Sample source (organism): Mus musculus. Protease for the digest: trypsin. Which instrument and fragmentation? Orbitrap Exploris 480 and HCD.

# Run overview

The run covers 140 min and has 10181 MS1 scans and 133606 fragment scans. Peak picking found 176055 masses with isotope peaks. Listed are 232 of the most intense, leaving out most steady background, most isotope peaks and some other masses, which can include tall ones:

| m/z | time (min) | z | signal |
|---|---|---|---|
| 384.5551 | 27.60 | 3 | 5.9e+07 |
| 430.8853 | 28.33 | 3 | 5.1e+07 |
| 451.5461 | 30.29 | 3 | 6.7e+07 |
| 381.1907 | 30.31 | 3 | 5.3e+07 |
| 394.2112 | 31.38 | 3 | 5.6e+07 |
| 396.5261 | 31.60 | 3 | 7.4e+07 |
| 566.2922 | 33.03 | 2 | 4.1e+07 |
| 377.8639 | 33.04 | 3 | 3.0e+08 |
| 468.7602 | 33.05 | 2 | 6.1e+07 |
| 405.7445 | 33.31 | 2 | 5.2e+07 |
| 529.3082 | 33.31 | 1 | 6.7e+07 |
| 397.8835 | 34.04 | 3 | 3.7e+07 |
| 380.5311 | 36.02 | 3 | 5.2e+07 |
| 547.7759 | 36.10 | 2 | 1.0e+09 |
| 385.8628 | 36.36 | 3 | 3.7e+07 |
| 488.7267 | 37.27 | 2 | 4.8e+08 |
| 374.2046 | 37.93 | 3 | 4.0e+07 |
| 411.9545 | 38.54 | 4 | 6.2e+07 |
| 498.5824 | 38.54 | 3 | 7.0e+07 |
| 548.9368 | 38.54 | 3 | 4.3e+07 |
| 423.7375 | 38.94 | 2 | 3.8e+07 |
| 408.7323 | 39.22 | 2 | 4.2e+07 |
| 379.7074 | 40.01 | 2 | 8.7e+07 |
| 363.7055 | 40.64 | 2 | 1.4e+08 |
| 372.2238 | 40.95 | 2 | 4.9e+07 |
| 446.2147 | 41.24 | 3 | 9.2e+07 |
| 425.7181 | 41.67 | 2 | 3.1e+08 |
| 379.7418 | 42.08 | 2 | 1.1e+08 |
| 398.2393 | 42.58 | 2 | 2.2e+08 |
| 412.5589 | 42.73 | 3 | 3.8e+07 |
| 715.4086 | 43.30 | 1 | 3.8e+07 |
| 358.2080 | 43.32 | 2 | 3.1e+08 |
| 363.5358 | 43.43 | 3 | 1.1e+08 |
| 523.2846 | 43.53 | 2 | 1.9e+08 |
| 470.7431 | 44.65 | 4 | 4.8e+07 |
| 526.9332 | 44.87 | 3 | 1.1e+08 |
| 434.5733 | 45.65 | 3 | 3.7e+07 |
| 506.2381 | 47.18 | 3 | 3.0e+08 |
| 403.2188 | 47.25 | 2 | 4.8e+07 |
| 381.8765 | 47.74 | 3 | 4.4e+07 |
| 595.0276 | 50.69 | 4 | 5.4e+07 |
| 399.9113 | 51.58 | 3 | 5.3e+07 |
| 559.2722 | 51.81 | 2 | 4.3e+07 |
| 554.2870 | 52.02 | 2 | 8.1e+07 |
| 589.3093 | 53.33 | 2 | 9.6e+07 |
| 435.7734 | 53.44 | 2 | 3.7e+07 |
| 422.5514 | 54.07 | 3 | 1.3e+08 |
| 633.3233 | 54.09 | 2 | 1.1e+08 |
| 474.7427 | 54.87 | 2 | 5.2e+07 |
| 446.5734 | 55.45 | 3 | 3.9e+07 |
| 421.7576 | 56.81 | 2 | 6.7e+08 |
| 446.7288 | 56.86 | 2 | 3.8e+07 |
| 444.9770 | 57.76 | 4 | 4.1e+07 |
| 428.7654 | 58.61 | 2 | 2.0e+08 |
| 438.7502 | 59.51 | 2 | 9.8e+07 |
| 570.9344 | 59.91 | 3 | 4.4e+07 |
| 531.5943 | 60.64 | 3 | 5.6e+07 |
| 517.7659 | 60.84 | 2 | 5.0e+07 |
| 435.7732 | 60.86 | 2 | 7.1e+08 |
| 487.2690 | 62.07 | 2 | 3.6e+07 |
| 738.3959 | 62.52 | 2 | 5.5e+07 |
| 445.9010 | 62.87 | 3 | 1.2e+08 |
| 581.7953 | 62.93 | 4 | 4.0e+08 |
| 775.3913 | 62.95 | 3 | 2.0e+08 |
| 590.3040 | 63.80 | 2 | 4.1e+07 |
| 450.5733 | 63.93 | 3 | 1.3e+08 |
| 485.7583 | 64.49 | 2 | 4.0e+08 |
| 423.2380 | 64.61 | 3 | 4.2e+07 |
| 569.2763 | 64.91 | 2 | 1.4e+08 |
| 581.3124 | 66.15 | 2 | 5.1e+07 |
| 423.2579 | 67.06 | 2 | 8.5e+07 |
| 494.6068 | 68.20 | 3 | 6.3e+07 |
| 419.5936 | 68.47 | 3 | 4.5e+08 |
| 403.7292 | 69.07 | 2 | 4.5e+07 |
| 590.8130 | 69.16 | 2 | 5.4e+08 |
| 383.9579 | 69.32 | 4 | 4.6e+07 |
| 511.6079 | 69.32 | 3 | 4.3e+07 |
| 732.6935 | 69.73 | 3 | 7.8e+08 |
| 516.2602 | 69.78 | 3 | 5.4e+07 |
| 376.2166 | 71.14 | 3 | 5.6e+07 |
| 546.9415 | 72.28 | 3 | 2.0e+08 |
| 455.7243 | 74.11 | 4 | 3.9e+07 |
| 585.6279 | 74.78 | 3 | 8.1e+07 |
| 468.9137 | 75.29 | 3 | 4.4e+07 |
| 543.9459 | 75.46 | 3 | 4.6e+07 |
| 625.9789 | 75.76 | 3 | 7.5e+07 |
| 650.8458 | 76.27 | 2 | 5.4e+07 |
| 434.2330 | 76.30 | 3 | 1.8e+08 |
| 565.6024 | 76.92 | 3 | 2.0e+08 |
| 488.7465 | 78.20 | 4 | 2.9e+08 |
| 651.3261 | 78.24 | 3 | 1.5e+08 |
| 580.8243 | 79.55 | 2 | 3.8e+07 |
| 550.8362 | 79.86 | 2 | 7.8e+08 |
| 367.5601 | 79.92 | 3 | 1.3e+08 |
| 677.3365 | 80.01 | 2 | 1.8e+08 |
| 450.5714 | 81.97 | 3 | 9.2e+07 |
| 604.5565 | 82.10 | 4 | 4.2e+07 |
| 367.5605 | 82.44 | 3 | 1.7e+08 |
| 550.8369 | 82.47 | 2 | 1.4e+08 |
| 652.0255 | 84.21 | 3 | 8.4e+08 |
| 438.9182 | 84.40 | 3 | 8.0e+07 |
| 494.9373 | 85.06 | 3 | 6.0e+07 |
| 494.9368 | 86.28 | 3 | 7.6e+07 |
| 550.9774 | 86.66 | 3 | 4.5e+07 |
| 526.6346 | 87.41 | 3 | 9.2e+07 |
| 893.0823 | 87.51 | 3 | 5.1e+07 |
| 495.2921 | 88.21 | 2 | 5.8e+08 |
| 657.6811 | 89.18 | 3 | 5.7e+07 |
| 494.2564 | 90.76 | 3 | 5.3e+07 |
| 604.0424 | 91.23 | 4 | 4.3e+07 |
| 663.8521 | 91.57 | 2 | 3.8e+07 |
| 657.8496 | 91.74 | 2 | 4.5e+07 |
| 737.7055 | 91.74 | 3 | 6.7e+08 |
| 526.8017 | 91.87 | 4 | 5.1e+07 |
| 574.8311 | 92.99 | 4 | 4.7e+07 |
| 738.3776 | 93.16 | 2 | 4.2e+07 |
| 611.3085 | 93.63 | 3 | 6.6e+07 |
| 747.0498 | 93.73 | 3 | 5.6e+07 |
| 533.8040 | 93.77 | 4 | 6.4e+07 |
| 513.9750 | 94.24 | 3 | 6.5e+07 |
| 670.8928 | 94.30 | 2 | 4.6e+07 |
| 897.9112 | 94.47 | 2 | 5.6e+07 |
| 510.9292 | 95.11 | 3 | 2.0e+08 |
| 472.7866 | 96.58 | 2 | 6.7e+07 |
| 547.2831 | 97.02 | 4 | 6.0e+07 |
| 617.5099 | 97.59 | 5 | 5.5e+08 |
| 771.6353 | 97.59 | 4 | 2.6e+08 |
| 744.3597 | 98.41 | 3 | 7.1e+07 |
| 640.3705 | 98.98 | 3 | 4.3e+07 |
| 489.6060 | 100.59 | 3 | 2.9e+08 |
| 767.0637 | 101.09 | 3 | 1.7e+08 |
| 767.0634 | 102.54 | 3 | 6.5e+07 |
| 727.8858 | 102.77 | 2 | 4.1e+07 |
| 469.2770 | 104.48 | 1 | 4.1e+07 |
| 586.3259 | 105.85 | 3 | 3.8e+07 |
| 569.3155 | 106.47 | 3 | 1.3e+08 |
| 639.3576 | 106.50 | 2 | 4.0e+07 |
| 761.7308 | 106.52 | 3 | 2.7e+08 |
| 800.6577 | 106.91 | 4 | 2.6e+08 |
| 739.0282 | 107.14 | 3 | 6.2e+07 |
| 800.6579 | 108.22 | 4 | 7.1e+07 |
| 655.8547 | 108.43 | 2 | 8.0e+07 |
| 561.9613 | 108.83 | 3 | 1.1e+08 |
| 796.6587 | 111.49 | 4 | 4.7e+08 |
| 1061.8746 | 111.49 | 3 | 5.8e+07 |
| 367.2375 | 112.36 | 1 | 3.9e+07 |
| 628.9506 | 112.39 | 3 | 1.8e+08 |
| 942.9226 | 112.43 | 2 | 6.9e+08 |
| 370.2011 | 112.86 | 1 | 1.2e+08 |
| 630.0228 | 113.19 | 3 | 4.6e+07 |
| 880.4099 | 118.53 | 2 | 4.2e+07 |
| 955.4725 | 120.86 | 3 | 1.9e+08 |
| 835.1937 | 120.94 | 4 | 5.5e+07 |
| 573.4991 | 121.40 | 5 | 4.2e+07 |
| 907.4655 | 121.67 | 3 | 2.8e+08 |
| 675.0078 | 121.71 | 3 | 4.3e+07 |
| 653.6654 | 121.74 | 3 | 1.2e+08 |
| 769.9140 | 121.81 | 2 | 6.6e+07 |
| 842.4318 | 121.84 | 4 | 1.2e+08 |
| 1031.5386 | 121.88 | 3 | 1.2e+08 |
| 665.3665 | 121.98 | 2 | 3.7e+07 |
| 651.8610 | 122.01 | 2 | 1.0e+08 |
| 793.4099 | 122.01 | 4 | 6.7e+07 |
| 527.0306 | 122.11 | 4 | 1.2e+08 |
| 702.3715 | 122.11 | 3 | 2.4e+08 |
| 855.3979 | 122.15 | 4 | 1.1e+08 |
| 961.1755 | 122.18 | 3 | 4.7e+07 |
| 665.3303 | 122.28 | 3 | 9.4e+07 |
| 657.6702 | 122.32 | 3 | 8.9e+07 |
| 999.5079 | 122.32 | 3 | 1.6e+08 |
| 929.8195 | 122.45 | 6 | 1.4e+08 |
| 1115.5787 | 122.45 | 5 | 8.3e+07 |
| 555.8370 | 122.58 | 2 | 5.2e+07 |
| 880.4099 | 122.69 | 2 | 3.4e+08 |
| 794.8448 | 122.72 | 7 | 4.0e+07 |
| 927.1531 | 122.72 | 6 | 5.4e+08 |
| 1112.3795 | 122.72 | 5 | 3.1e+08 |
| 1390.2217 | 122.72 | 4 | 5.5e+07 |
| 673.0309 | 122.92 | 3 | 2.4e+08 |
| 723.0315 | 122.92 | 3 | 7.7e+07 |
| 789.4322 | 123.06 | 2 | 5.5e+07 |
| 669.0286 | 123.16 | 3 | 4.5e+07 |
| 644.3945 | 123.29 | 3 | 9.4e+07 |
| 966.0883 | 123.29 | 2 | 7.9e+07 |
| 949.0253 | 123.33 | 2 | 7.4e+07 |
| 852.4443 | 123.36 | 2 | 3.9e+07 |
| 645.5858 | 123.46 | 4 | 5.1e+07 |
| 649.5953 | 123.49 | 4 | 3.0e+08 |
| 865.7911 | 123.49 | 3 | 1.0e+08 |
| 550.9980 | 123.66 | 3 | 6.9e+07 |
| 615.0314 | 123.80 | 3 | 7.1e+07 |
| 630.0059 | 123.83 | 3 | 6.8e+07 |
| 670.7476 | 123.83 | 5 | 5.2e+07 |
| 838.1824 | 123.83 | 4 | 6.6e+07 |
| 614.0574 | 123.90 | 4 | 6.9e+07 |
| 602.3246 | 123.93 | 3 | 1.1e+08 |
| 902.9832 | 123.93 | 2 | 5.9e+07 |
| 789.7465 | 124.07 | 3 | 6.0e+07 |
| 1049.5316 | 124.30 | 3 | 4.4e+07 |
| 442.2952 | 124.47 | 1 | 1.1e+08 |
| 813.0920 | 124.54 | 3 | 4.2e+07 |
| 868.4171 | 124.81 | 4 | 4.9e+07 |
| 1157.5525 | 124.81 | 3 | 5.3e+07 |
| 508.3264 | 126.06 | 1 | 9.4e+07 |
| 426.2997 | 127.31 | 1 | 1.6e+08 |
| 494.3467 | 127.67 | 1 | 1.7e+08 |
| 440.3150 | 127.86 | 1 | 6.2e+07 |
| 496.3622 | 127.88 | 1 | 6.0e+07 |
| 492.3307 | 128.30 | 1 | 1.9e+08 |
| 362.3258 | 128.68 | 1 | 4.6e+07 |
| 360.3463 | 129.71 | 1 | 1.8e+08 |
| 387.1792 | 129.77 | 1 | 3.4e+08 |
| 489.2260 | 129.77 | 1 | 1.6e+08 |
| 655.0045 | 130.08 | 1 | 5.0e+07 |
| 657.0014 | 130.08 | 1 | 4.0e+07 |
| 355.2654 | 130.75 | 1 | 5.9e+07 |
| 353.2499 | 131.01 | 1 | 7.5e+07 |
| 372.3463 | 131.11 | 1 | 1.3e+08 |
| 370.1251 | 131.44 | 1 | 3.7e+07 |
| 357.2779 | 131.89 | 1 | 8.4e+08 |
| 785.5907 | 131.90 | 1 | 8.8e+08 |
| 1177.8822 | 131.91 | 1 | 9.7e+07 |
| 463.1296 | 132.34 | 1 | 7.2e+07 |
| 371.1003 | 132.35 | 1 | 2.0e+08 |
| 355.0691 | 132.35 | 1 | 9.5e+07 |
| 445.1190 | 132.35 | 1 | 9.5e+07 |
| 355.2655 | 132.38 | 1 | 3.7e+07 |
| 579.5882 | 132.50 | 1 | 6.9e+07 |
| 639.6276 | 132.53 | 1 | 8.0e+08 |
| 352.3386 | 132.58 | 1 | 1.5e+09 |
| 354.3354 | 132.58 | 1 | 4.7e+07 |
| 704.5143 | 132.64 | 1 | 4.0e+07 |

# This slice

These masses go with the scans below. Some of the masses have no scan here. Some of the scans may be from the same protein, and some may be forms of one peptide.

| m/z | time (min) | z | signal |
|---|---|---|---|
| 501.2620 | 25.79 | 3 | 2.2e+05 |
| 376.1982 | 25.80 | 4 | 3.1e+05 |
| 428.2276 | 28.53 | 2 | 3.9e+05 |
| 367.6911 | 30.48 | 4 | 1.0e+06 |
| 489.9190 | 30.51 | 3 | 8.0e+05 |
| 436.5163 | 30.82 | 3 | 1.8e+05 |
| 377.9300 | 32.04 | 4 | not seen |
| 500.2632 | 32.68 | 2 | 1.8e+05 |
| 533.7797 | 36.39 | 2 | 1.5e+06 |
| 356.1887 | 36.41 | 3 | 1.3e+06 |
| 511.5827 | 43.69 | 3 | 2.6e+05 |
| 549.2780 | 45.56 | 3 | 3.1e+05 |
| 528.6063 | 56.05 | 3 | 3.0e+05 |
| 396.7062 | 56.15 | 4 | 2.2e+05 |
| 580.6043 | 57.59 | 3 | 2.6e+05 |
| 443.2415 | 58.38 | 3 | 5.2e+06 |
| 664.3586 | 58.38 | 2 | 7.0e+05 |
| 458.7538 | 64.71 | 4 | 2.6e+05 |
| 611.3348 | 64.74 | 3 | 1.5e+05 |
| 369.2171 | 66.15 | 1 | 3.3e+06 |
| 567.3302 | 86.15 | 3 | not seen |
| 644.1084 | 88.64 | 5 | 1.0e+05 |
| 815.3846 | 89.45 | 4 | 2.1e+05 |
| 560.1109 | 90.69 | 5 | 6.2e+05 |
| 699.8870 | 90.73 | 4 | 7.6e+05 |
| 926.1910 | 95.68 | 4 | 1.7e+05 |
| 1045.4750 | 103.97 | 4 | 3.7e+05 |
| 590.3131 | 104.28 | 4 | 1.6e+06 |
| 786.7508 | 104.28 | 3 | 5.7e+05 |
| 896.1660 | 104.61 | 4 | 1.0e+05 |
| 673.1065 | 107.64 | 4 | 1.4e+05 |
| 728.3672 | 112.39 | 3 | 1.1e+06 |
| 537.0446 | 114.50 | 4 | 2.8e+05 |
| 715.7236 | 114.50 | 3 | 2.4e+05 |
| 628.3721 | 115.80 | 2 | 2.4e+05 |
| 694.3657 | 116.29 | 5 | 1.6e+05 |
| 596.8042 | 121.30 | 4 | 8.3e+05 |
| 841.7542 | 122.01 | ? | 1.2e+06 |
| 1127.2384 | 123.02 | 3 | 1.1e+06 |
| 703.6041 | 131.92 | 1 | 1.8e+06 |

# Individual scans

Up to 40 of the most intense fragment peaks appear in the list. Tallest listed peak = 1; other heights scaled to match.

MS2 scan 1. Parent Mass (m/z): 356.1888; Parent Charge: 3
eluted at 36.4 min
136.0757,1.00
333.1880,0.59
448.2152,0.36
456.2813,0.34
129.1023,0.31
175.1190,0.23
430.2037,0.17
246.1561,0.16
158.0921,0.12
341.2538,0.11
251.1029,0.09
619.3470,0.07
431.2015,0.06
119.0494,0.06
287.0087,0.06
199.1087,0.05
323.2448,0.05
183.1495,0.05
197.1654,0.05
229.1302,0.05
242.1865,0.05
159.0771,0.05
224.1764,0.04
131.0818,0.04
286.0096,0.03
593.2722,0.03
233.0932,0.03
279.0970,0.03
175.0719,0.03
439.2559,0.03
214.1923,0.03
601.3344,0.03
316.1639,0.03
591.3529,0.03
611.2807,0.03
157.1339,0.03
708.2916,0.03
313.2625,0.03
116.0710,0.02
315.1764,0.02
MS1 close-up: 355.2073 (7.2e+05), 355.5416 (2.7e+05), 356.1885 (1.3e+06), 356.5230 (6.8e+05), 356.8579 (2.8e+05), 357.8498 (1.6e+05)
Plausible peptides:
1. KLVDYDSAR 99%
Protein: Myc box-dependent-interacting protein 1 (Bin1, O08539) (or a close relative)
What each peak is:
m/z 175.1190: y1
m/z 246.1561: y2
m/z 333.1880: y3
m/z 448.2152: y4
m/z 611.2807: y5
m/z 242.1865: b2
m/z 341.2538: b3
m/z 456.2813: b4
m/z 619.3470: b5
m/z 158.0921: y1-17
m/z 229.1302: y2-17
m/z 315.1764: y3-18
m/z 316.1639: y3-17
m/z 430.2037: y4-18
m/z 593.2722: y5-18
m/z 708.2916: y6-18
m/z 224.1764: b2-18
m/z 323.2448: b3-18
m/z 439.2559: b4-17
m/z 601.3344: b5-18
m/z 214.1923: a2
m/z 313.2625: a3
m/z 591.3529: a5
m/z 131.0818: internal SA-28
m/z 159.0771: internal SA
m/z 251.1029: internal DY-28
m/z 279.0970: internal DY
m/z 136.0757: imm. Y

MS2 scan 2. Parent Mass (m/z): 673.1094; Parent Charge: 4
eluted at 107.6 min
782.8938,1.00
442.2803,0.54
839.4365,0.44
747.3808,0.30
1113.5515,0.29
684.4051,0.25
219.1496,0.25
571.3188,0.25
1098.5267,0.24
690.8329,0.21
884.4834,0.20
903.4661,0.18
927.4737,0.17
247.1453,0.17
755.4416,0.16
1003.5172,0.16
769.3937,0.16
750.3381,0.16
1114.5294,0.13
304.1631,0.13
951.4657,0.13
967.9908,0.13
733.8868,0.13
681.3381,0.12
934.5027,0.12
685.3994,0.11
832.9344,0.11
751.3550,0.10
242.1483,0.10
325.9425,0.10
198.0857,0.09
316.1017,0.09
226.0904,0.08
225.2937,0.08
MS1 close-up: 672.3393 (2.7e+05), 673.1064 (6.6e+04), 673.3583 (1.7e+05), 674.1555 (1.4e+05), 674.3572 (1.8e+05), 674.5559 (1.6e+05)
Plausible peptides:
1. RAPQGGGGEDRELGLALQEALEPAVR 90%
Protein: Exosome complex component MTR3 (Exosc6, Q8BTW3)
What each peak is:
m/z 442.2803: y4
m/z 571.3188: y5
m/z 684.4051: y6
m/z 755.4416: y7
m/z 884.4834: y8
m/z 681.3381: b8
m/z 690.8329: b14(2+)
m/z 747.3808: b15(2+)
m/z 782.8938: b16(2+)
m/z 839.4365: b17(2+)
m/z 903.4661: b18(2+)
m/z 967.9908: b19(2+)
m/z 1003.5172: b20(2+)
m/z 242.1483: internal LQ

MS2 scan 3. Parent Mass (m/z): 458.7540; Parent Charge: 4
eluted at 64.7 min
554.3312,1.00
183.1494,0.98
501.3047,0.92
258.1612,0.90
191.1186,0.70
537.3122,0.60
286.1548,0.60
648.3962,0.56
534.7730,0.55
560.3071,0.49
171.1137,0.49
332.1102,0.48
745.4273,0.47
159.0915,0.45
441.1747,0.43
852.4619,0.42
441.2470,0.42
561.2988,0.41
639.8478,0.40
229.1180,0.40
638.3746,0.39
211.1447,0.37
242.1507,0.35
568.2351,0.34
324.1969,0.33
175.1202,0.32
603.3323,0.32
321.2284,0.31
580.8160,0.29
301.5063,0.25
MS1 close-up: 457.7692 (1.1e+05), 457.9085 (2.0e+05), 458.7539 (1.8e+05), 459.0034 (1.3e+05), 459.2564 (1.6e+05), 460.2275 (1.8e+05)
Plausible peptides:
1. KQPSLPLSEDVHPSVAK 90%
Protein: BAG family molecular chaperone regulator 5 (Bag5, Q8CI32)
What each peak is:
m/z 501.3047: y5
m/z 638.3746: y6
m/z 852.4619: y8
m/z 534.7730: y10(2+)
m/z 639.8478: y12(2+)
m/z 441.2470: b4
m/z 554.3312: b5
m/z 242.1507: y5-18(2+)
m/z 537.3122: b5-17
m/z 332.1102: internal SED

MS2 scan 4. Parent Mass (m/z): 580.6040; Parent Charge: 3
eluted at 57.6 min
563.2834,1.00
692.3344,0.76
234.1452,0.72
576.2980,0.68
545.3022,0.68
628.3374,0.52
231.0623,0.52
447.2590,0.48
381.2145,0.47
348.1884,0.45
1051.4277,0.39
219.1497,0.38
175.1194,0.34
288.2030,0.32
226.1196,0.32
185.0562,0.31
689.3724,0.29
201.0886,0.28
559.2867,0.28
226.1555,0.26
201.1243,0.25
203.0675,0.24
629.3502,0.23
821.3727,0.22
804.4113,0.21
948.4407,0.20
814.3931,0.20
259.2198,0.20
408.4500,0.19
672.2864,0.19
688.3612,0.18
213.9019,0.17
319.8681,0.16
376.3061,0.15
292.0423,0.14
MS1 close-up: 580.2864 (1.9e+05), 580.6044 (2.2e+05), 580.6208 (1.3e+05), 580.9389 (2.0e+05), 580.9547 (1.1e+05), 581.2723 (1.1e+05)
Plausible peptides:
1. DDSPKEYTDLEVSNK 99%
Protein: Reticulon-4 (Rtn4, Q99P72)
What each peak is:
m/z 348.1884: y3
m/z 447.2590: y4
m/z 576.2980: y5
m/z 804.4113: y7
m/z 231.0623: b2
m/z 672.2864: b6
m/z 1051.4277: b9
m/z 203.0675: a2

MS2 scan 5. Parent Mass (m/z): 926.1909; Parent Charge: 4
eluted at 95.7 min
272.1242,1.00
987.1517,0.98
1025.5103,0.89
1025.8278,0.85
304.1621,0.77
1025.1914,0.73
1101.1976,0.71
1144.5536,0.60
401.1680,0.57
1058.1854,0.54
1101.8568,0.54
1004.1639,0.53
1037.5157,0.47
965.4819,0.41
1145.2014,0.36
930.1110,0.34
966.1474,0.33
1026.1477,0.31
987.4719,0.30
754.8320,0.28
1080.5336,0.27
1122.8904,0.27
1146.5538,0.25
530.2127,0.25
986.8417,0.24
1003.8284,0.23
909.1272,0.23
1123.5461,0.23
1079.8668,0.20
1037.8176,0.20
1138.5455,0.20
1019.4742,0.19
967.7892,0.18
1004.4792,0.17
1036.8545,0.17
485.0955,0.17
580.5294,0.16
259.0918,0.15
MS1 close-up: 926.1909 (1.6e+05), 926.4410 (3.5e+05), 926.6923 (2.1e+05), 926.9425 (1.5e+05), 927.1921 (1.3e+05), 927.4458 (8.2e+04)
Plausible peptides:
1. [Acetyl]-SAAEEVDGLGVVRPHYGSVLDNERLTAEEM[Oxidation]DER 40%
2. something else 60%
Protein: Ras GTPase-activating-like protein IQGAP1 (Iqgap1, Q9JKF1), if the peptide is right
What each peak is:
m/z 304.1621: y2
m/z 754.8320: y12(2+)
m/z 930.1110: y24(3+)
m/z 1058.1854: y28(3+)
m/z 1101.1976: y29(3+)
m/z 272.1242: b3
m/z 401.1680: b4
m/z 530.2127: b5

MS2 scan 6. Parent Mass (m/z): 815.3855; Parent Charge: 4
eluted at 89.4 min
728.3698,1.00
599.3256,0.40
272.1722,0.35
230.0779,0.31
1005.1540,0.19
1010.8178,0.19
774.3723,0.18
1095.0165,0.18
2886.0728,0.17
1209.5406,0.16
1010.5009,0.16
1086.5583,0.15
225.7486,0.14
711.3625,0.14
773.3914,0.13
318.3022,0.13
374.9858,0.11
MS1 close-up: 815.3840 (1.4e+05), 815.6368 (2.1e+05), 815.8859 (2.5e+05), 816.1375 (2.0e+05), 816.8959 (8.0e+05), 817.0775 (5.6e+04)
Plausible peptides:
1. NDPDAGKEFEQIEQLKSDDSNGIENNVPR 60%
2. something else 40%
Protein: Embigin (Emb, P21995), if the peptide is right
What each peak is:
m/z 272.1722: y2
m/z 599.3256: y5
m/z 728.3698: y6
m/z 230.0779: b2
m/z 1209.5406: b22(2+)

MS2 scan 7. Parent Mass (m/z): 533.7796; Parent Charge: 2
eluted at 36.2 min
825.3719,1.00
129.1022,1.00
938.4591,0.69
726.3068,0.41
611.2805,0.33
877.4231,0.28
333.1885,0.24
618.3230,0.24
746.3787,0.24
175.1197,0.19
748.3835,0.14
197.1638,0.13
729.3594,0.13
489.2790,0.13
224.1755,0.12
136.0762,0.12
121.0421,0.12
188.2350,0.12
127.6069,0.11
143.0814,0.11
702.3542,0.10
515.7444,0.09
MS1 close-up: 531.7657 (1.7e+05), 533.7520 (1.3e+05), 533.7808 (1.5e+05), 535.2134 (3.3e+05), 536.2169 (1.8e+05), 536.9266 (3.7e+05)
The same neutral mass as scan 1, in a different charge state and at about the same time. Recurring here: scan 1's y1, y3 and y5.
Plausible peptides:
1. KLVDYDSAR 99%
Protein: Myc box-dependent-interacting protein 1 (Bin1, O08539) (or a close relative)
What each peak is:
m/z 175.1197: y1
m/z 333.1885: y3
m/z 611.2805: y5
m/z 726.3068: y6
m/z 825.3719: y7
m/z 938.4591: y8
m/z 224.1755: b2-18
m/z 136.0762: imm. Y
Probably mixed in: STMQELNSR (2+), giving y4 489.2790, y5 618.3230, y6 746.3787, y7 877.4231

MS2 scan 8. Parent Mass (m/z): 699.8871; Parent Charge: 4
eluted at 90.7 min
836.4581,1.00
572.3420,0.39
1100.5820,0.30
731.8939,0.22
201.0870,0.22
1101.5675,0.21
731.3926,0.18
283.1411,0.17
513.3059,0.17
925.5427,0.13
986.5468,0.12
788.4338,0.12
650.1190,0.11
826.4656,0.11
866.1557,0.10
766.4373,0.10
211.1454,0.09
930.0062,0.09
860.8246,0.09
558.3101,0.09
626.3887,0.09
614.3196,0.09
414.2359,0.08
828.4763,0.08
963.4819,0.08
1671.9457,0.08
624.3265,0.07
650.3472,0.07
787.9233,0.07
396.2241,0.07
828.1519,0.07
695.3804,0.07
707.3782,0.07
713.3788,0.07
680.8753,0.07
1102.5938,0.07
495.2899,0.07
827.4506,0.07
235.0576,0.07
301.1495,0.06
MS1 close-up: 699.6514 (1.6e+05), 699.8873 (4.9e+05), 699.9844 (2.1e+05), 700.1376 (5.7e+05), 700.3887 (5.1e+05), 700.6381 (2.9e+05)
Plausible peptides:
1. AEN[Deamidated]GKLVINGKPITIFQERDPTNIK 85%
2. something else 15%
Protein: Glyceraldehyde-3-phosphate dehydrogenase (Gapdh, P16858)
What each peak is:
m/z 572.3420: y5
m/z 1100.5820: y9
m/z 624.3265: y10(2+)
m/z 680.8753: y11(2+)
m/z 731.3926: y12(2+)
m/z 787.9233: y13(2+)
m/z 836.4581: y14(2+)
m/z 695.3804: y18(3+)
m/z 866.1557: y23(3+)
m/z 201.0870: b2
m/z 614.3196: b6
m/z 713.3788: b7
m/z 826.4656: b8
m/z 827.4506: y14-18(2+)
m/z 766.4373: b15-18(2+)
m/z 211.1454: internal PI
m/z 301.1495: internal N[Deamidated]GK
m/z 414.2359: internal N[Deamidated]GKL
m/z 731.8939: y12(2+) M+1

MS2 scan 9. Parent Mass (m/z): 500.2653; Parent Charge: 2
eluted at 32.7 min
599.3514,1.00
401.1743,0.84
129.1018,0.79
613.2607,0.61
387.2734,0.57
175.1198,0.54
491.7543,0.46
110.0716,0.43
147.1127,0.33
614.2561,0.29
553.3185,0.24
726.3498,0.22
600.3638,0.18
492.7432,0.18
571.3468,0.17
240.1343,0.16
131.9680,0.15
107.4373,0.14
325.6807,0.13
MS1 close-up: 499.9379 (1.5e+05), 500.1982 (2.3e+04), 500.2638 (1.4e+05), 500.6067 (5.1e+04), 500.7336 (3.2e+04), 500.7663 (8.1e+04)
Plausible peptides:
1. REDPDLVR 95%
Protein: a variant or close relative of Sister chromatid cohesion protein PDS5 homolog B (Pds5b, Q4VA53)
What each peak is:
m/z 175.1198: y1
m/z 387.2734: y3
m/z 599.3514: y5
m/z 401.1743: b3
m/z 613.2607: b5
m/z 726.3498: b6
m/z 491.7543: precursor-17(2+)

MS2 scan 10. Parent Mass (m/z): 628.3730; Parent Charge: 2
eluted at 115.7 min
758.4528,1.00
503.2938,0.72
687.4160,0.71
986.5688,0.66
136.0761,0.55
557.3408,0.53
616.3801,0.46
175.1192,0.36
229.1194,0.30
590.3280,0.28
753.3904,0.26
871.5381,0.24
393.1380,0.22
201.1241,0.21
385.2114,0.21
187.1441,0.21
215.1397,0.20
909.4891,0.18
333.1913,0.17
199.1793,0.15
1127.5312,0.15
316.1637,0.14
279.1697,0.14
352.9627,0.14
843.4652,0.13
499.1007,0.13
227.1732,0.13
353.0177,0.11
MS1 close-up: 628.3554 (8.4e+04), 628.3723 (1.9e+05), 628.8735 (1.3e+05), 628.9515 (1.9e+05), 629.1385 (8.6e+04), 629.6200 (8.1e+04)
Plausible peptides:
1. GVIDLAALGITGR 99%
Protein: Phosphoinositide 3-kinase regulatory subunit 4 (Pik3r4, Q8VD65)
What each peak is:
m/z 175.1192: y1
m/z 333.1913: y3
m/z 503.2938: y5
m/z 616.3801: y6
m/z 687.4160: y7
m/z 758.4528: y8
m/z 871.5381: y9
m/z 986.5688: y10
m/z 385.2114: b4
m/z 316.1637: y3-17
m/z 187.1441: internal IT-28
m/z 201.1241: internal ID-28
m/z 215.1397: internal IT
m/z 229.1194: internal ID

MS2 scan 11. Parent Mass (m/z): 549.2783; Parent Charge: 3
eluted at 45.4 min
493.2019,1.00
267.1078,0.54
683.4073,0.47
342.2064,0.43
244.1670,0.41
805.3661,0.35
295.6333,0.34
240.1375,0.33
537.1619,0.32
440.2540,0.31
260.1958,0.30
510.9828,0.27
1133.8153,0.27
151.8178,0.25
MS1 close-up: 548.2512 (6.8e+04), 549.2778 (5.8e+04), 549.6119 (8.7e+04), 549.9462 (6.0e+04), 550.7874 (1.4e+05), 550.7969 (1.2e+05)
Plausible peptides:
1. HEPEPASGASPGATIPK 90%
Protein: Myc box-dependent-interacting protein 1 (Bin1, O08539)
What each peak is:
m/z 244.1670: y2
m/z 683.4073: y7
m/z 342.2064: y7(2+)
m/z 267.1078: b2
m/z 493.2019: b4
m/z 295.6333: b5(2+)

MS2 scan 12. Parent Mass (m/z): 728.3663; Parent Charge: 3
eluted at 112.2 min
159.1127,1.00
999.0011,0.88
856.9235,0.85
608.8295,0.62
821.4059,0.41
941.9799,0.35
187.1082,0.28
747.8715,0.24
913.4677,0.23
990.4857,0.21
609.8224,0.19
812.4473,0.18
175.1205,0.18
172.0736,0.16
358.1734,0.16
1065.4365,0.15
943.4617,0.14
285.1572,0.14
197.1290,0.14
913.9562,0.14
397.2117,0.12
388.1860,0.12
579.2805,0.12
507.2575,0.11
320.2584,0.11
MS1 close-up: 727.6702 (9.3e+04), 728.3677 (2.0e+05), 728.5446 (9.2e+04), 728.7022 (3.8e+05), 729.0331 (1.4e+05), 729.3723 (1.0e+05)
Plausible peptides:
1. SVNGLAFYDWENTELIRR 90%
Protein: Coatomer subunit beta' (Copb2, O55029)
What each peak is:
m/z 175.1205: y1
m/z 608.8295: y9(2+)
m/z 747.8715: y11(2+)
m/z 821.4059: y12(2+)
m/z 856.9235: y13(2+)
m/z 913.4677: y14(2+)
m/z 941.9799: y15(2+)
m/z 999.0011: y16(2+)
m/z 187.1082: b2
m/z 358.1734: b4
m/z 990.4857: y16-17(2+)
m/z 159.1127: a2
m/z 172.0736: internal NG
m/z 285.1572: internal NGL

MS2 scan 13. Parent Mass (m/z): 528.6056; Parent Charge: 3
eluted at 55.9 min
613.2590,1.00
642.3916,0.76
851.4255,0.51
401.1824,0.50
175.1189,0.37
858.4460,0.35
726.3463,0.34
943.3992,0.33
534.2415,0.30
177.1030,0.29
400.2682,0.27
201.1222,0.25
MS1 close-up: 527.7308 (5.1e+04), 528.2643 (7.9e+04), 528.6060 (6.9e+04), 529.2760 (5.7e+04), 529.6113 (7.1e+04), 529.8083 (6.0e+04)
Plausible peptides:
1. REDPDLSELEKPR 99%
Protein: Sister chromatid cohesion protein PDS5 homolog B (Pds5b, Q4VA53)
What each peak is:
m/z 175.1189: y1
m/z 400.2682: y3
m/z 642.3916: y5
m/z 401.1824: b3
m/z 613.2590: b5
m/z 726.3463: b6
m/z 201.1222: internal LS

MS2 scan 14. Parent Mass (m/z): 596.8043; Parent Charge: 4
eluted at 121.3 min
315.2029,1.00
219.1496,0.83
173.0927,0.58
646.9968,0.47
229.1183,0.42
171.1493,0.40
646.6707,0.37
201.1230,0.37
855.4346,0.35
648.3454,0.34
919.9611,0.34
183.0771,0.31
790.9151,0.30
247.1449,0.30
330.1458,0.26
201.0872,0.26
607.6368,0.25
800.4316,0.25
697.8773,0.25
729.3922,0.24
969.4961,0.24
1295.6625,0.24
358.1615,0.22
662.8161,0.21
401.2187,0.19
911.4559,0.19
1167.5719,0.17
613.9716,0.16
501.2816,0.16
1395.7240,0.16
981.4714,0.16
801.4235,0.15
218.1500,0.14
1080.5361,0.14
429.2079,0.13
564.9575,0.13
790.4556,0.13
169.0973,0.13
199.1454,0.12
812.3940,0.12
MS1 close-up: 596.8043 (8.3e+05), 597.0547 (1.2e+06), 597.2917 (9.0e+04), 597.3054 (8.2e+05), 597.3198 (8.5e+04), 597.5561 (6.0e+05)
Plausible peptides:
1. EAFVVEEWVKETHADLWPAK 99%
Protein: Coatomer subunit beta' (Copb2, O55029)
What each peak is:
m/z 218.1500: y2
m/z 315.2029: y3
m/z 501.2816: y4
m/z 729.3922: y6
m/z 800.4316: y7
m/z 1167.5719: y10
m/z 1295.6625: y11
m/z 648.3454: y11(2+)
m/z 697.8773: y12(2+)
m/z 790.9151: y13(2+)
m/z 855.4346: y14(2+)
m/z 919.9611: y15(2+)
m/z 969.4961: y16(2+)
m/z 646.6707: y16(3+)
m/z 201.0872: b2
m/z 201.1230: y2-17
m/z 911.4559: y15-17(2+)
m/z 183.0771: b2-18
m/z 330.1458: b3-18
m/z 429.2079: b4-18
m/z 173.0927: a2
m/z 169.0973: internal PA
m/z 171.1493: internal VV-28
m/z 199.1454: internal VV
m/z 219.1496: internal FV-28
m/z 229.1183: internal VE
m/z 247.1449: internal FV
m/z 358.1615: internal VEE

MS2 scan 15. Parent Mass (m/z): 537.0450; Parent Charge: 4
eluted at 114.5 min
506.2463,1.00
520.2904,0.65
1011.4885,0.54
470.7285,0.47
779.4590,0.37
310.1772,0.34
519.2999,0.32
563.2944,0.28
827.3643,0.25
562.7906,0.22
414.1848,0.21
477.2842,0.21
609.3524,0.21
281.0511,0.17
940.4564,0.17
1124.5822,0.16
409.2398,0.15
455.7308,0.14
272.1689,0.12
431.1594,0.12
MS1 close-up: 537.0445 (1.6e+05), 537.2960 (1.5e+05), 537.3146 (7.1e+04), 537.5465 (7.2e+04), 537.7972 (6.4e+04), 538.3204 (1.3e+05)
Plausible peptides:
1. THRTDSEIALLEGLTVVYK 90%
Protein: Coatomer subunit zeta-1 (Copz1, P61924)
What each peak is:
m/z 310.1772: y2
m/z 409.2398: y3
m/z 609.3524: y5
m/z 779.4590: y7
m/z 827.3643: b7
m/z 414.1848: b7(2+)
m/z 940.4564: b8
m/z 470.7285: b8(2+)
m/z 1011.4885: b9
m/z 506.2463: b9(2+)
m/z 1124.5822: b10
m/z 562.7906: b10(2+)
m/z 563.2944: b10(2+) M+1

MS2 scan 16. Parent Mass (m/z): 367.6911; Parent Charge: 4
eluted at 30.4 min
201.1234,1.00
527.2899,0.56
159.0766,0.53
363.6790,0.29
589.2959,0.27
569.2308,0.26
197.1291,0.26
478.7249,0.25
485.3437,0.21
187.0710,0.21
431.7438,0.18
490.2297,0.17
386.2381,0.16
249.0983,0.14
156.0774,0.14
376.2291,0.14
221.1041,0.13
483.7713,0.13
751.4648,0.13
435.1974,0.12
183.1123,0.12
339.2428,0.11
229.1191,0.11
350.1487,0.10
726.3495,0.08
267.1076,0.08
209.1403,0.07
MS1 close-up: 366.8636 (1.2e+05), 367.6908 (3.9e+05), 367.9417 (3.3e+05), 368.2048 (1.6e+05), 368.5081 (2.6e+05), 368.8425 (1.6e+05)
Plausible peptides:
1. GEDLSSQHEPLKK 90%
Protein: Solute carrier organic anion transporter family member 2B1 (Slco2b1, Q8BXB6)
What each peak is:
m/z 485.3437: y4
m/z 376.2291: y6(2+)
m/z 483.7713: y8(2+)
m/z 527.2899: y9(2+)
m/z 187.0710: b2
m/z 431.7438: y7-17(2+)
m/z 159.0766: a2

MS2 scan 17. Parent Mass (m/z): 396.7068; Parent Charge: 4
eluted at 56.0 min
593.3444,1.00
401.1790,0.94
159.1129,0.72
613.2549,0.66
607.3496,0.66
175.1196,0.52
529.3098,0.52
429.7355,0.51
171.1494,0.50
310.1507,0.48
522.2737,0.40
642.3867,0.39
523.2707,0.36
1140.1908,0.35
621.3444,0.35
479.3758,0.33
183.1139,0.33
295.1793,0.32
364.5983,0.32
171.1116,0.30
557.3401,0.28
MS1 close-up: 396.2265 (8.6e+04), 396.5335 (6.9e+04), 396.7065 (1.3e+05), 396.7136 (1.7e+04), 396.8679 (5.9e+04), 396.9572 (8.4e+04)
Same neutral mass as scan 13, at another charge and at about the same time. Shared peaks include scan 13's b3, b5, y1 and y5.
Plausible peptides:
1. REDPDLSELEKPR 99%
Protein: Sister chromatid cohesion protein PDS5 homolog B (Pds5b, Q4VA53)
What each peak is:
m/z 175.1196: y1
m/z 529.3098: y4
m/z 642.3867: y5
m/z 429.7355: y7(2+)
m/z 401.1790: b3
m/z 613.2549: b5

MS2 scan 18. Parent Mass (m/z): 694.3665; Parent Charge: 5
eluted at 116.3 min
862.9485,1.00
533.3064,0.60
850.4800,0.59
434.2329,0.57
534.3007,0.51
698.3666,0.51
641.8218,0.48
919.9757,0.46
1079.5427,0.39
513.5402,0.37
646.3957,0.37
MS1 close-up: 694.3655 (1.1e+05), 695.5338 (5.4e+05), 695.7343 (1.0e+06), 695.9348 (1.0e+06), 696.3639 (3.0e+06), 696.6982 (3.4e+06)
Plausible peptides:
1. RGPESLPVGHHDIITDIATFQTTQGFIVTASR as its M+3 isotope 60%
2. something else 40%
Protein: Phosphoinositide 3-kinase regulatory subunit 4 (Pik3r4, Q8VD65), if the peptide is right
What each peak is:
m/z 434.2329: y4
m/z 533.3064: y5
m/z 646.3957: y6
m/z 850.4800: y8
m/z 641.8218: b12(2+)
m/z 698.3666: b13(2+)
m/z 862.9485: b16(2+)
m/z 919.9757: y17-17(2+)

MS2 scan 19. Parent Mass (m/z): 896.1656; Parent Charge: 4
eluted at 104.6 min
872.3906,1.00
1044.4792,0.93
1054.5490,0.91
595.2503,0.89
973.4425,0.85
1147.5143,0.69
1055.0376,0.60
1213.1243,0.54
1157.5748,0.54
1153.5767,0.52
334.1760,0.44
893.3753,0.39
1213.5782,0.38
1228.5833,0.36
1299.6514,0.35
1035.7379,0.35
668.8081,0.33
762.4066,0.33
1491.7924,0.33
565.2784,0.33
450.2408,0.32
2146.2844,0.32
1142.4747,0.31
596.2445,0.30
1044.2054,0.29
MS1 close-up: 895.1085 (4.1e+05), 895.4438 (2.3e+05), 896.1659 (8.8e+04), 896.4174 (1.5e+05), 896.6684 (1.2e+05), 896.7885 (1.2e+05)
Plausible peptides:
1. EGGHDVPSNKDVTSLDWNSDGTLLATGSYDGFAR 90%
Protein: F-box-like/WD repeat-containing protein TBL1X (Tbl1x, Q9QXE7)
What each peak is:
m/z 450.2408: y4
m/z 565.2784: y5
m/z 872.3906: y8
m/z 973.4425: y9
m/z 1044.4792: y10
m/z 1157.5748: y11
m/z 595.2503: b6
m/z 893.3753: b9
m/z 668.8081: b13(2+)
m/z 1147.5143: b22-18(2+)

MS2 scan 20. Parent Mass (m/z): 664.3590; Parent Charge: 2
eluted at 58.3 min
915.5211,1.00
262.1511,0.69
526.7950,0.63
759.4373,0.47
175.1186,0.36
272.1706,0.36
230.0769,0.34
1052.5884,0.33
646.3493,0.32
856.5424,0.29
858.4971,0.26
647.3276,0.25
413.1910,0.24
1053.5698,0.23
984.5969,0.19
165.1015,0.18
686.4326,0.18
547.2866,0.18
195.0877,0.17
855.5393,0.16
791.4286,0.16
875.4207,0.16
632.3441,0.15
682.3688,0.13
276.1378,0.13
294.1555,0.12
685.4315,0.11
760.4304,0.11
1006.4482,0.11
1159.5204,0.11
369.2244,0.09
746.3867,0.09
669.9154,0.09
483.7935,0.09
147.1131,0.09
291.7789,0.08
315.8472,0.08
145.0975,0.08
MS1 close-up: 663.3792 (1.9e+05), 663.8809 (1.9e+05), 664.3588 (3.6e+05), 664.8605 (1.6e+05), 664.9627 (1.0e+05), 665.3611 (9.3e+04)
Plausible peptides:
1. FQHGVIVAVDSR 99%
Protein: Proteasome subunit beta type-8 (Psmb8, P28063)
What each peak is:
m/z 175.1186: y1
m/z 262.1511: y2
m/z 547.2866: y5
m/z 646.3493: y6
m/z 759.4373: y7
m/z 858.4971: y8
m/z 915.5211: y9
m/z 1052.5884: y10
m/z 526.7950: y10(2+)
m/z 276.1378: b2
m/z 413.1910: b3
m/z 682.3688: b6
m/z 195.0877: internal HG
m/z 294.1555: internal HGV

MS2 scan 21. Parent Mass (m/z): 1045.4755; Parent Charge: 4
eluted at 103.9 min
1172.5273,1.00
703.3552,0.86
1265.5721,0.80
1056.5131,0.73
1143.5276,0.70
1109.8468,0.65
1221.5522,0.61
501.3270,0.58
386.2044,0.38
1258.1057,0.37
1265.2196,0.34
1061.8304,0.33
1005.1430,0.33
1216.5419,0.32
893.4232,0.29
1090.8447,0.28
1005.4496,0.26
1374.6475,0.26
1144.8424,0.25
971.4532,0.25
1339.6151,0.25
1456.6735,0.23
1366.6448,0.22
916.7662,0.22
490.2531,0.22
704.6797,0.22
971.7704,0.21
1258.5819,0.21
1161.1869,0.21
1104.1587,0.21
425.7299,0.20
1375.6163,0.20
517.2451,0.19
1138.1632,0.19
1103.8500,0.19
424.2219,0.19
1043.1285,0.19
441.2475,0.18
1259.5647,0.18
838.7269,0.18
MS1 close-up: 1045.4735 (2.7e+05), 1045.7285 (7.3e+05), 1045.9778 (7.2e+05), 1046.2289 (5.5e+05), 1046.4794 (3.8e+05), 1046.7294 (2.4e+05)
Plausible peptides:
1. LSGQMFSTGSGNTYAYGVMDSGYRQDLSPEEAYDLGRR 90%
Protein: Proteasome subunit beta type-8 (Psmb8, P28063)
What each peak is:
m/z 501.3270: y4
m/z 425.7299: y7(2+)
m/z 490.2531: y8(2+)
m/z 703.3552: y12(2+)
m/z 1056.5131: y18(2+)
m/z 704.6797: y18(3+)
m/z 838.7269: y22(3+)
m/z 1374.6475: y24(2+)
m/z 916.7662: y24(3+)
m/z 1061.8304: y28(3+)
m/z 1090.8447: y29(3+)
m/z 1109.8468: y30(3+)
m/z 1143.5276: y31(3+)
m/z 1172.5273: y32(3+)
m/z 1221.5522: y33(3+)
m/z 1265.2196: y34(3+)
m/z 386.2044: b4
m/z 517.2451: b5

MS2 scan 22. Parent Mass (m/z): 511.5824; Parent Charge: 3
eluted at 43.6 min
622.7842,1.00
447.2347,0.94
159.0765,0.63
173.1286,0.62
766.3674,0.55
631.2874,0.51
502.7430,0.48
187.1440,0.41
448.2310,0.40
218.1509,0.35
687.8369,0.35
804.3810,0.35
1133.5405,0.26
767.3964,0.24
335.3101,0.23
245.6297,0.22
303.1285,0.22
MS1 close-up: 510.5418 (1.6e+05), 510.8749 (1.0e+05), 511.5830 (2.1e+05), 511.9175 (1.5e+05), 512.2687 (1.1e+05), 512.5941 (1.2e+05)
Plausible peptides:
1. ASLQETHFDSAQAK 90%
Protein: UBX domain-containing protein 7 (Ubxn7, Q6P5G6)
What each peak is:
m/z 218.1509: y2
m/z 766.3674: y7
m/z 502.7430: y9(2+)
m/z 1133.5405: y10
m/z 631.2874: y11(2+)
m/z 687.8369: y12(2+)
m/z 159.0765: b2
m/z 622.7842: y11-17(2+)

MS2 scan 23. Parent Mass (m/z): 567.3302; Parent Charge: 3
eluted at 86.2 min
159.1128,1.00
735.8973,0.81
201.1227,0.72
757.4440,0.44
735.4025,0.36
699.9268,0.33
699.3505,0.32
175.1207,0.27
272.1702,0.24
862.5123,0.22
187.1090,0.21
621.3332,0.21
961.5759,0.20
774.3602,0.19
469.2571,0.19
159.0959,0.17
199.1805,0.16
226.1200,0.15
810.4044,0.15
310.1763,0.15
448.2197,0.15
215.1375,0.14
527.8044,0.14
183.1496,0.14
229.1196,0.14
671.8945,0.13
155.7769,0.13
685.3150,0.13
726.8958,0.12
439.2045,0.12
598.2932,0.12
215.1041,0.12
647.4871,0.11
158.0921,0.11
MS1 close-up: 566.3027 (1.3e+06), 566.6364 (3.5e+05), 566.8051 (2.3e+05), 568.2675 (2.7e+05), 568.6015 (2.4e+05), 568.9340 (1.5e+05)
Plausible peptides:
1. SVDGPIRLPIVDKYK 80%
2. something else 20%
Protein: Eukaryotic peptide chain release factor GTP-binding subunit ERF3A (Gspt1, Q8R050), if the peptide is right
What each peak is:
m/z 310.1763: y2
m/z 862.5123: y7
m/z 699.9268: y12(2+)
m/z 757.4440: y13(2+)
m/z 187.1090: b2
m/z 159.1128: a2

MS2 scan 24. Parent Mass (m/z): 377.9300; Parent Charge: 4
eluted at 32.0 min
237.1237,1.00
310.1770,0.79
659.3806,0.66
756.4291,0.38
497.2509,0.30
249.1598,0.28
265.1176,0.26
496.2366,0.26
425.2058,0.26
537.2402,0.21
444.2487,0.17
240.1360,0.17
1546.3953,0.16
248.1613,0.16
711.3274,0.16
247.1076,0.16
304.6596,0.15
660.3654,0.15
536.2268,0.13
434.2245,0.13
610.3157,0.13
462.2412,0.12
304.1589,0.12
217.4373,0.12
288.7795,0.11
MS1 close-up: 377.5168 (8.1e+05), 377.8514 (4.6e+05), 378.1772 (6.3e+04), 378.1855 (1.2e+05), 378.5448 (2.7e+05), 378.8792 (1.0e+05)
Plausible peptides: no confident match

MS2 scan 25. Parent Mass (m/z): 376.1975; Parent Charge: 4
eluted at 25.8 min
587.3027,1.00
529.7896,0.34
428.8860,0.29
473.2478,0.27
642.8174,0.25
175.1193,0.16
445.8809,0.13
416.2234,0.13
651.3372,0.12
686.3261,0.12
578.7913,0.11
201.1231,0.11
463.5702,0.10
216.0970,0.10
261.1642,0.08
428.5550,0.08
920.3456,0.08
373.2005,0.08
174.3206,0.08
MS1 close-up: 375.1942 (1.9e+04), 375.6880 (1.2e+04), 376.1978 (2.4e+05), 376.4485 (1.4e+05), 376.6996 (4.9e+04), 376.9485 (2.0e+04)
Plausible peptides:
1. LSQDINKNEERR 99%
Protein: Lymphocyte cytosolic protein 2 (Lcp2, Q60787)
What each peak is:
m/z 175.1193: y1
m/z 416.2234: y6(2+)
m/z 473.2478: y7(2+)
m/z 529.7896: y8(2+)
m/z 587.3027: y9(2+)
m/z 651.3372: y10(2+)
m/z 463.5702: y11(3+)
m/z 201.1231: b2
m/z 686.3261: y5-17
m/z 578.7913: y9-17(2+)
m/z 642.8174: y10-17(2+)
m/z 216.0970: internal SQ

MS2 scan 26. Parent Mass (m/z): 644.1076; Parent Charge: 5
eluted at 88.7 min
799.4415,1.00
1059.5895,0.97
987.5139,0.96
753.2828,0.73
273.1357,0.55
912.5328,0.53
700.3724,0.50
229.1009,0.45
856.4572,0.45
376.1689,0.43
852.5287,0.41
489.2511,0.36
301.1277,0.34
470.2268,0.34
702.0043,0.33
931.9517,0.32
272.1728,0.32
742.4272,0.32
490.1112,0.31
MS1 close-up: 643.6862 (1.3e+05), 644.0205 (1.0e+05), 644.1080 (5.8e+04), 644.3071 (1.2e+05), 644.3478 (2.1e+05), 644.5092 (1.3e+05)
Plausible peptides: unknown
Part of the spectrum fits: PMFIVNTNVPR (2+), giving b2 229.1009, y2 272.1728, b3 376.1689, b4 489.2511, y6 700.3724, y7 799.4415, y9 1059.5895

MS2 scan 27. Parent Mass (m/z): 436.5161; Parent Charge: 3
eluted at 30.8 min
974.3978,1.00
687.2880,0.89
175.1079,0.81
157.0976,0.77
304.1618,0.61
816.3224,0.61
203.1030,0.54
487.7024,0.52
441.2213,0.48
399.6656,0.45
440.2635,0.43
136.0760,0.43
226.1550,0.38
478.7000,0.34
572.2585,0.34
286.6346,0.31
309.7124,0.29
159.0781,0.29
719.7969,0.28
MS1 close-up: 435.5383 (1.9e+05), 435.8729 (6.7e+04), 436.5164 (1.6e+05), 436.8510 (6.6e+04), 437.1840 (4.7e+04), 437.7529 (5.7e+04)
Plausible peptides:
1. TTMGTEDMHER 99%
Protein: Solute carrier organic anion transporter family member 2B1 (Slco2b1, Q8BXB6)
What each peak is:
m/z 304.1618: y2
m/z 441.2213: y3
m/z 572.2585: y4
m/z 286.6346: y4(2+)
m/z 687.2880: y5
m/z 816.3224: y6
m/z 974.3978: y8
m/z 487.7024: y8(2+)
m/z 203.1030: b2
m/z 399.6656: y6-18(2+)
m/z 478.7000: y8-18(2+)
m/z 175.1079: a2
m/z 159.0781: internal GT

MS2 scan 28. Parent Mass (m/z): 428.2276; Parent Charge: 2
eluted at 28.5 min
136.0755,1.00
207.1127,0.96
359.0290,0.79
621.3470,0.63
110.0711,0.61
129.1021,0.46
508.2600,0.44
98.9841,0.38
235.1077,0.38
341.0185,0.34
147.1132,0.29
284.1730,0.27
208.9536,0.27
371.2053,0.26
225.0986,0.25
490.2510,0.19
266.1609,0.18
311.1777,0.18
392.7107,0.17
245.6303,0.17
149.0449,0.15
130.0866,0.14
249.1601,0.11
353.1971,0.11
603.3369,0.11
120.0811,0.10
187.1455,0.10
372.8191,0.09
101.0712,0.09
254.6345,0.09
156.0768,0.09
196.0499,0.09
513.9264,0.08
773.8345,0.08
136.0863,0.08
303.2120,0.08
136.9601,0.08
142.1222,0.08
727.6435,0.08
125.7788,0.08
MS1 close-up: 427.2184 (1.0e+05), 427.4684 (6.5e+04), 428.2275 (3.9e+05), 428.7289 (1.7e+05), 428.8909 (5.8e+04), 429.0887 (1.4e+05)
Plausible peptides:
1. AYLHSHK 99%
Protein: Ras GTPase-activating-like protein IQGAP1 (Iqgap1, Q9JKF1)
What each peak is:
m/z 147.1132: y1
m/z 284.1730: y2
m/z 371.2053: y3
m/z 508.2600: y4
m/z 254.6345: y4(2+)
m/z 621.3470: y5
m/z 311.1777: y5(2+)
m/z 392.7107: y6(2+)
m/z 235.1077: b2
m/z 129.1021: y1-18
m/z 130.0866: y1-17
m/z 266.1609: y2-18
m/z 353.1971: y3-18
m/z 490.2510: y4-18
m/z 245.6303: y4-18(2+)
m/z 603.3369: y5-18
m/z 207.1127: a2
m/z 225.0986: internal HS
m/z 110.0711: imm. H
m/z 136.0755: imm. Y

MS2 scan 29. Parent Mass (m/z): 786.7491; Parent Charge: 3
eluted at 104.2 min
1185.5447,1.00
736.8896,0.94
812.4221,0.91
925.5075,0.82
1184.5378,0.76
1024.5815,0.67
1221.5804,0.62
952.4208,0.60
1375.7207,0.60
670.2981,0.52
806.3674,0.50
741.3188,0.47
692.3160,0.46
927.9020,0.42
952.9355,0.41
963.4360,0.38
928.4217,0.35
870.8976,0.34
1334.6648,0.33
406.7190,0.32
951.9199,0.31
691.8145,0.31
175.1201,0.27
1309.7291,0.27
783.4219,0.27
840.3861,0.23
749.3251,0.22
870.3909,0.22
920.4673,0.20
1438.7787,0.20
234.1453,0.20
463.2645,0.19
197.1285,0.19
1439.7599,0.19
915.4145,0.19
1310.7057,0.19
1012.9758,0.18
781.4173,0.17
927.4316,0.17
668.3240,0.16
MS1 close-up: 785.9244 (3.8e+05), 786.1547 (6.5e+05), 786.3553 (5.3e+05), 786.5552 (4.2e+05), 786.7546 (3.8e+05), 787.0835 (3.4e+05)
Plausible peptides:
1. VGRQELEIVIGDEHISFTTSK 90%
Protein: Protein mago nashi homolog 2 (Magohb, Q9CQL1) (or a close relative)
What each peak is:
m/z 234.1453: y2
m/z 783.4219: y7
m/z 920.4673: y8
m/z 1221.5804: y11
m/z 1334.6648: y12
m/z 812.4221: b7
m/z 406.7190: b7(2+)
m/z 925.5075: b8
m/z 463.2645: b8(2+)
m/z 1024.5815: b9
m/z 1309.7291: b12
m/z 1438.7787: b13

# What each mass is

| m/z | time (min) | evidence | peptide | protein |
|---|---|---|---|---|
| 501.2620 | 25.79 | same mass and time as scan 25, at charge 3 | LSQDINKNEERR | Lcp2 |
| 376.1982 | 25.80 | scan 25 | LSQDINKNEERR | Lcp2 |
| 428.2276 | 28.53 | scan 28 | AYLHSHK | Iqgap1 |
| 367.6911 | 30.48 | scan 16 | GEDLSSQHEPLKK | Slco2b1 |
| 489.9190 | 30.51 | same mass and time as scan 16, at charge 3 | GEDLSSQHEPLKK | Slco2b1 |
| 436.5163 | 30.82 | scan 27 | TTMGTEDMHER | Slco2b1 |
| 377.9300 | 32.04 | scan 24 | not assigned | - |
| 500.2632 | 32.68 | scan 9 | REDPDLVR | a variant or close relative of Pds5b |
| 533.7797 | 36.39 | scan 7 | KLVDYDSAR | Bin1 (or a close relative) |
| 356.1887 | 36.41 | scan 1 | KLVDYDSAR | Bin1 (or a close relative) |
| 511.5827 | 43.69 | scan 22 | ASLQETHFDSAQAK | Ubxn7 |
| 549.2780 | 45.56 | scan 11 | HEPEPASGASPGATIPK | Bin1 |
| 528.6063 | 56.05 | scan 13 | REDPDLSELEKPR | Pds5b |
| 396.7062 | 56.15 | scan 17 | REDPDLSELEKPR | Pds5b |
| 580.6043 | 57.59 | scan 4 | DDSPKEYTDLEVSNK | Rtn4 |
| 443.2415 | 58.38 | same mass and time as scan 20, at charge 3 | FQHGVIVAVDSR | Psmb8 |
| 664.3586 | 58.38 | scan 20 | FQHGVIVAVDSR | Psmb8 |
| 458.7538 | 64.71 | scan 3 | KQPSLPLSEDVHPSVAK | Bag5 |
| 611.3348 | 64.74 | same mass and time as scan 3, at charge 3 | KQPSLPLSEDVHPSVAK | Bag5 |
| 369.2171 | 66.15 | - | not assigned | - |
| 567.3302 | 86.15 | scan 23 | SVDGPIRLPIVDKYK (uncertain) | Gspt1, if the peptide is right |
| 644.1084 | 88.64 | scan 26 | not assigned | - |
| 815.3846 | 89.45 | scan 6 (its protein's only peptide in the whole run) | NDPDAGKEFEQIEQLKSDDSNGIENNVPR (uncertain) | Emb, if the peptide is right (rests on one peptide) |
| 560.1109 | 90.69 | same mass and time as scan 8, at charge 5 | AEN[Deamidated]GKLVINGKPITIFQERDPTNIK | Gapdh |
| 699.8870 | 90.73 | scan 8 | AEN[Deamidated]GKLVINGKPITIFQERDPTNIK | Gapdh |
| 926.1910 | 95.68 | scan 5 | [Acetyl]-SAAEEVDGLGVVRPHYGSVLDNERLTAEEM[Oxidation]DER (only a guess) | Iqgap1, if the peptide is right |
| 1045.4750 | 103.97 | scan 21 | LSGQMFSTGSGNTYAYGVMDSGYRQDLSPEEAYDLGRR | Psmb8 |
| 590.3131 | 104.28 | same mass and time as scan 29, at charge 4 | VGRQELEIVIGDEHISFTTSK | Magohb (or a close relative) |
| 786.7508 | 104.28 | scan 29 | VGRQELEIVIGDEHISFTTSK | Magohb (or a close relative) |
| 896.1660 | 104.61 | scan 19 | EGGHDVPSNKDVTSLDWNSDGTLLATGSYDGFAR | Tbl1x |
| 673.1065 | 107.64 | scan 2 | RAPQGGGGEDRELGLALQEALEPAVR | Exosc6 |
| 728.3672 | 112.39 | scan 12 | SVNGLAFYDWENTELIRR | Copb2 |
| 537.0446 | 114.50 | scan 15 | THRTDSEIALLEGLTVVYK | Copz1 |
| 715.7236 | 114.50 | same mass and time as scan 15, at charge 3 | THRTDSEIALLEGLTVVYK | Copz1 |
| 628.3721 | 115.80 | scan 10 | GVIDLAALGITGR | Pik3r4 |
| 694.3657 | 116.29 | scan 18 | RGPESLPVGHHDIITDIATFQTTQGFIVTASR as its M+3 isotope (uncertain) | Pik3r4, if the peptide is right |
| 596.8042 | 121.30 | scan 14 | EAFVVEEWVKETHADLWPAK | Copb2 |
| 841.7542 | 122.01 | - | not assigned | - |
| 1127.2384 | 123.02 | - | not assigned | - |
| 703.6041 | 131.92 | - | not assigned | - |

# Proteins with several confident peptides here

- Scans 1, 7 and 11: 2 peptides of Myc box-dependent-interacting protein 1 (Bin1, O08539). These scans cover residues 146-154 and 315-331 of its 588 residues. 1 of the peptides could also come from a close relative.
- Scans 9, 13 and 17: 2 peptides of Sister chromatid cohesion protein PDS5 homolog B (Pds5b, Q4VA53) or of its close relatives.
- Scans 12 and 14: 2 peptides of Coatomer subunit beta' (Copb2, O55029). These scans cover residues 443-460 and 803-822 of its 905 residues.
- Scans 16 and 27: 2 peptides of Solute carrier organic anion transporter family member 2B1 (Slco2b1, Q8BXB6). These scans cover residues 8-18 and 317-329 of its 683 residues.
- Scans 20 and 21: 2 peptides of Proteasome subunit beta type-8 (Psmb8, P28063). These scans cover residues 80-91 and 193-230 of its 276 residues.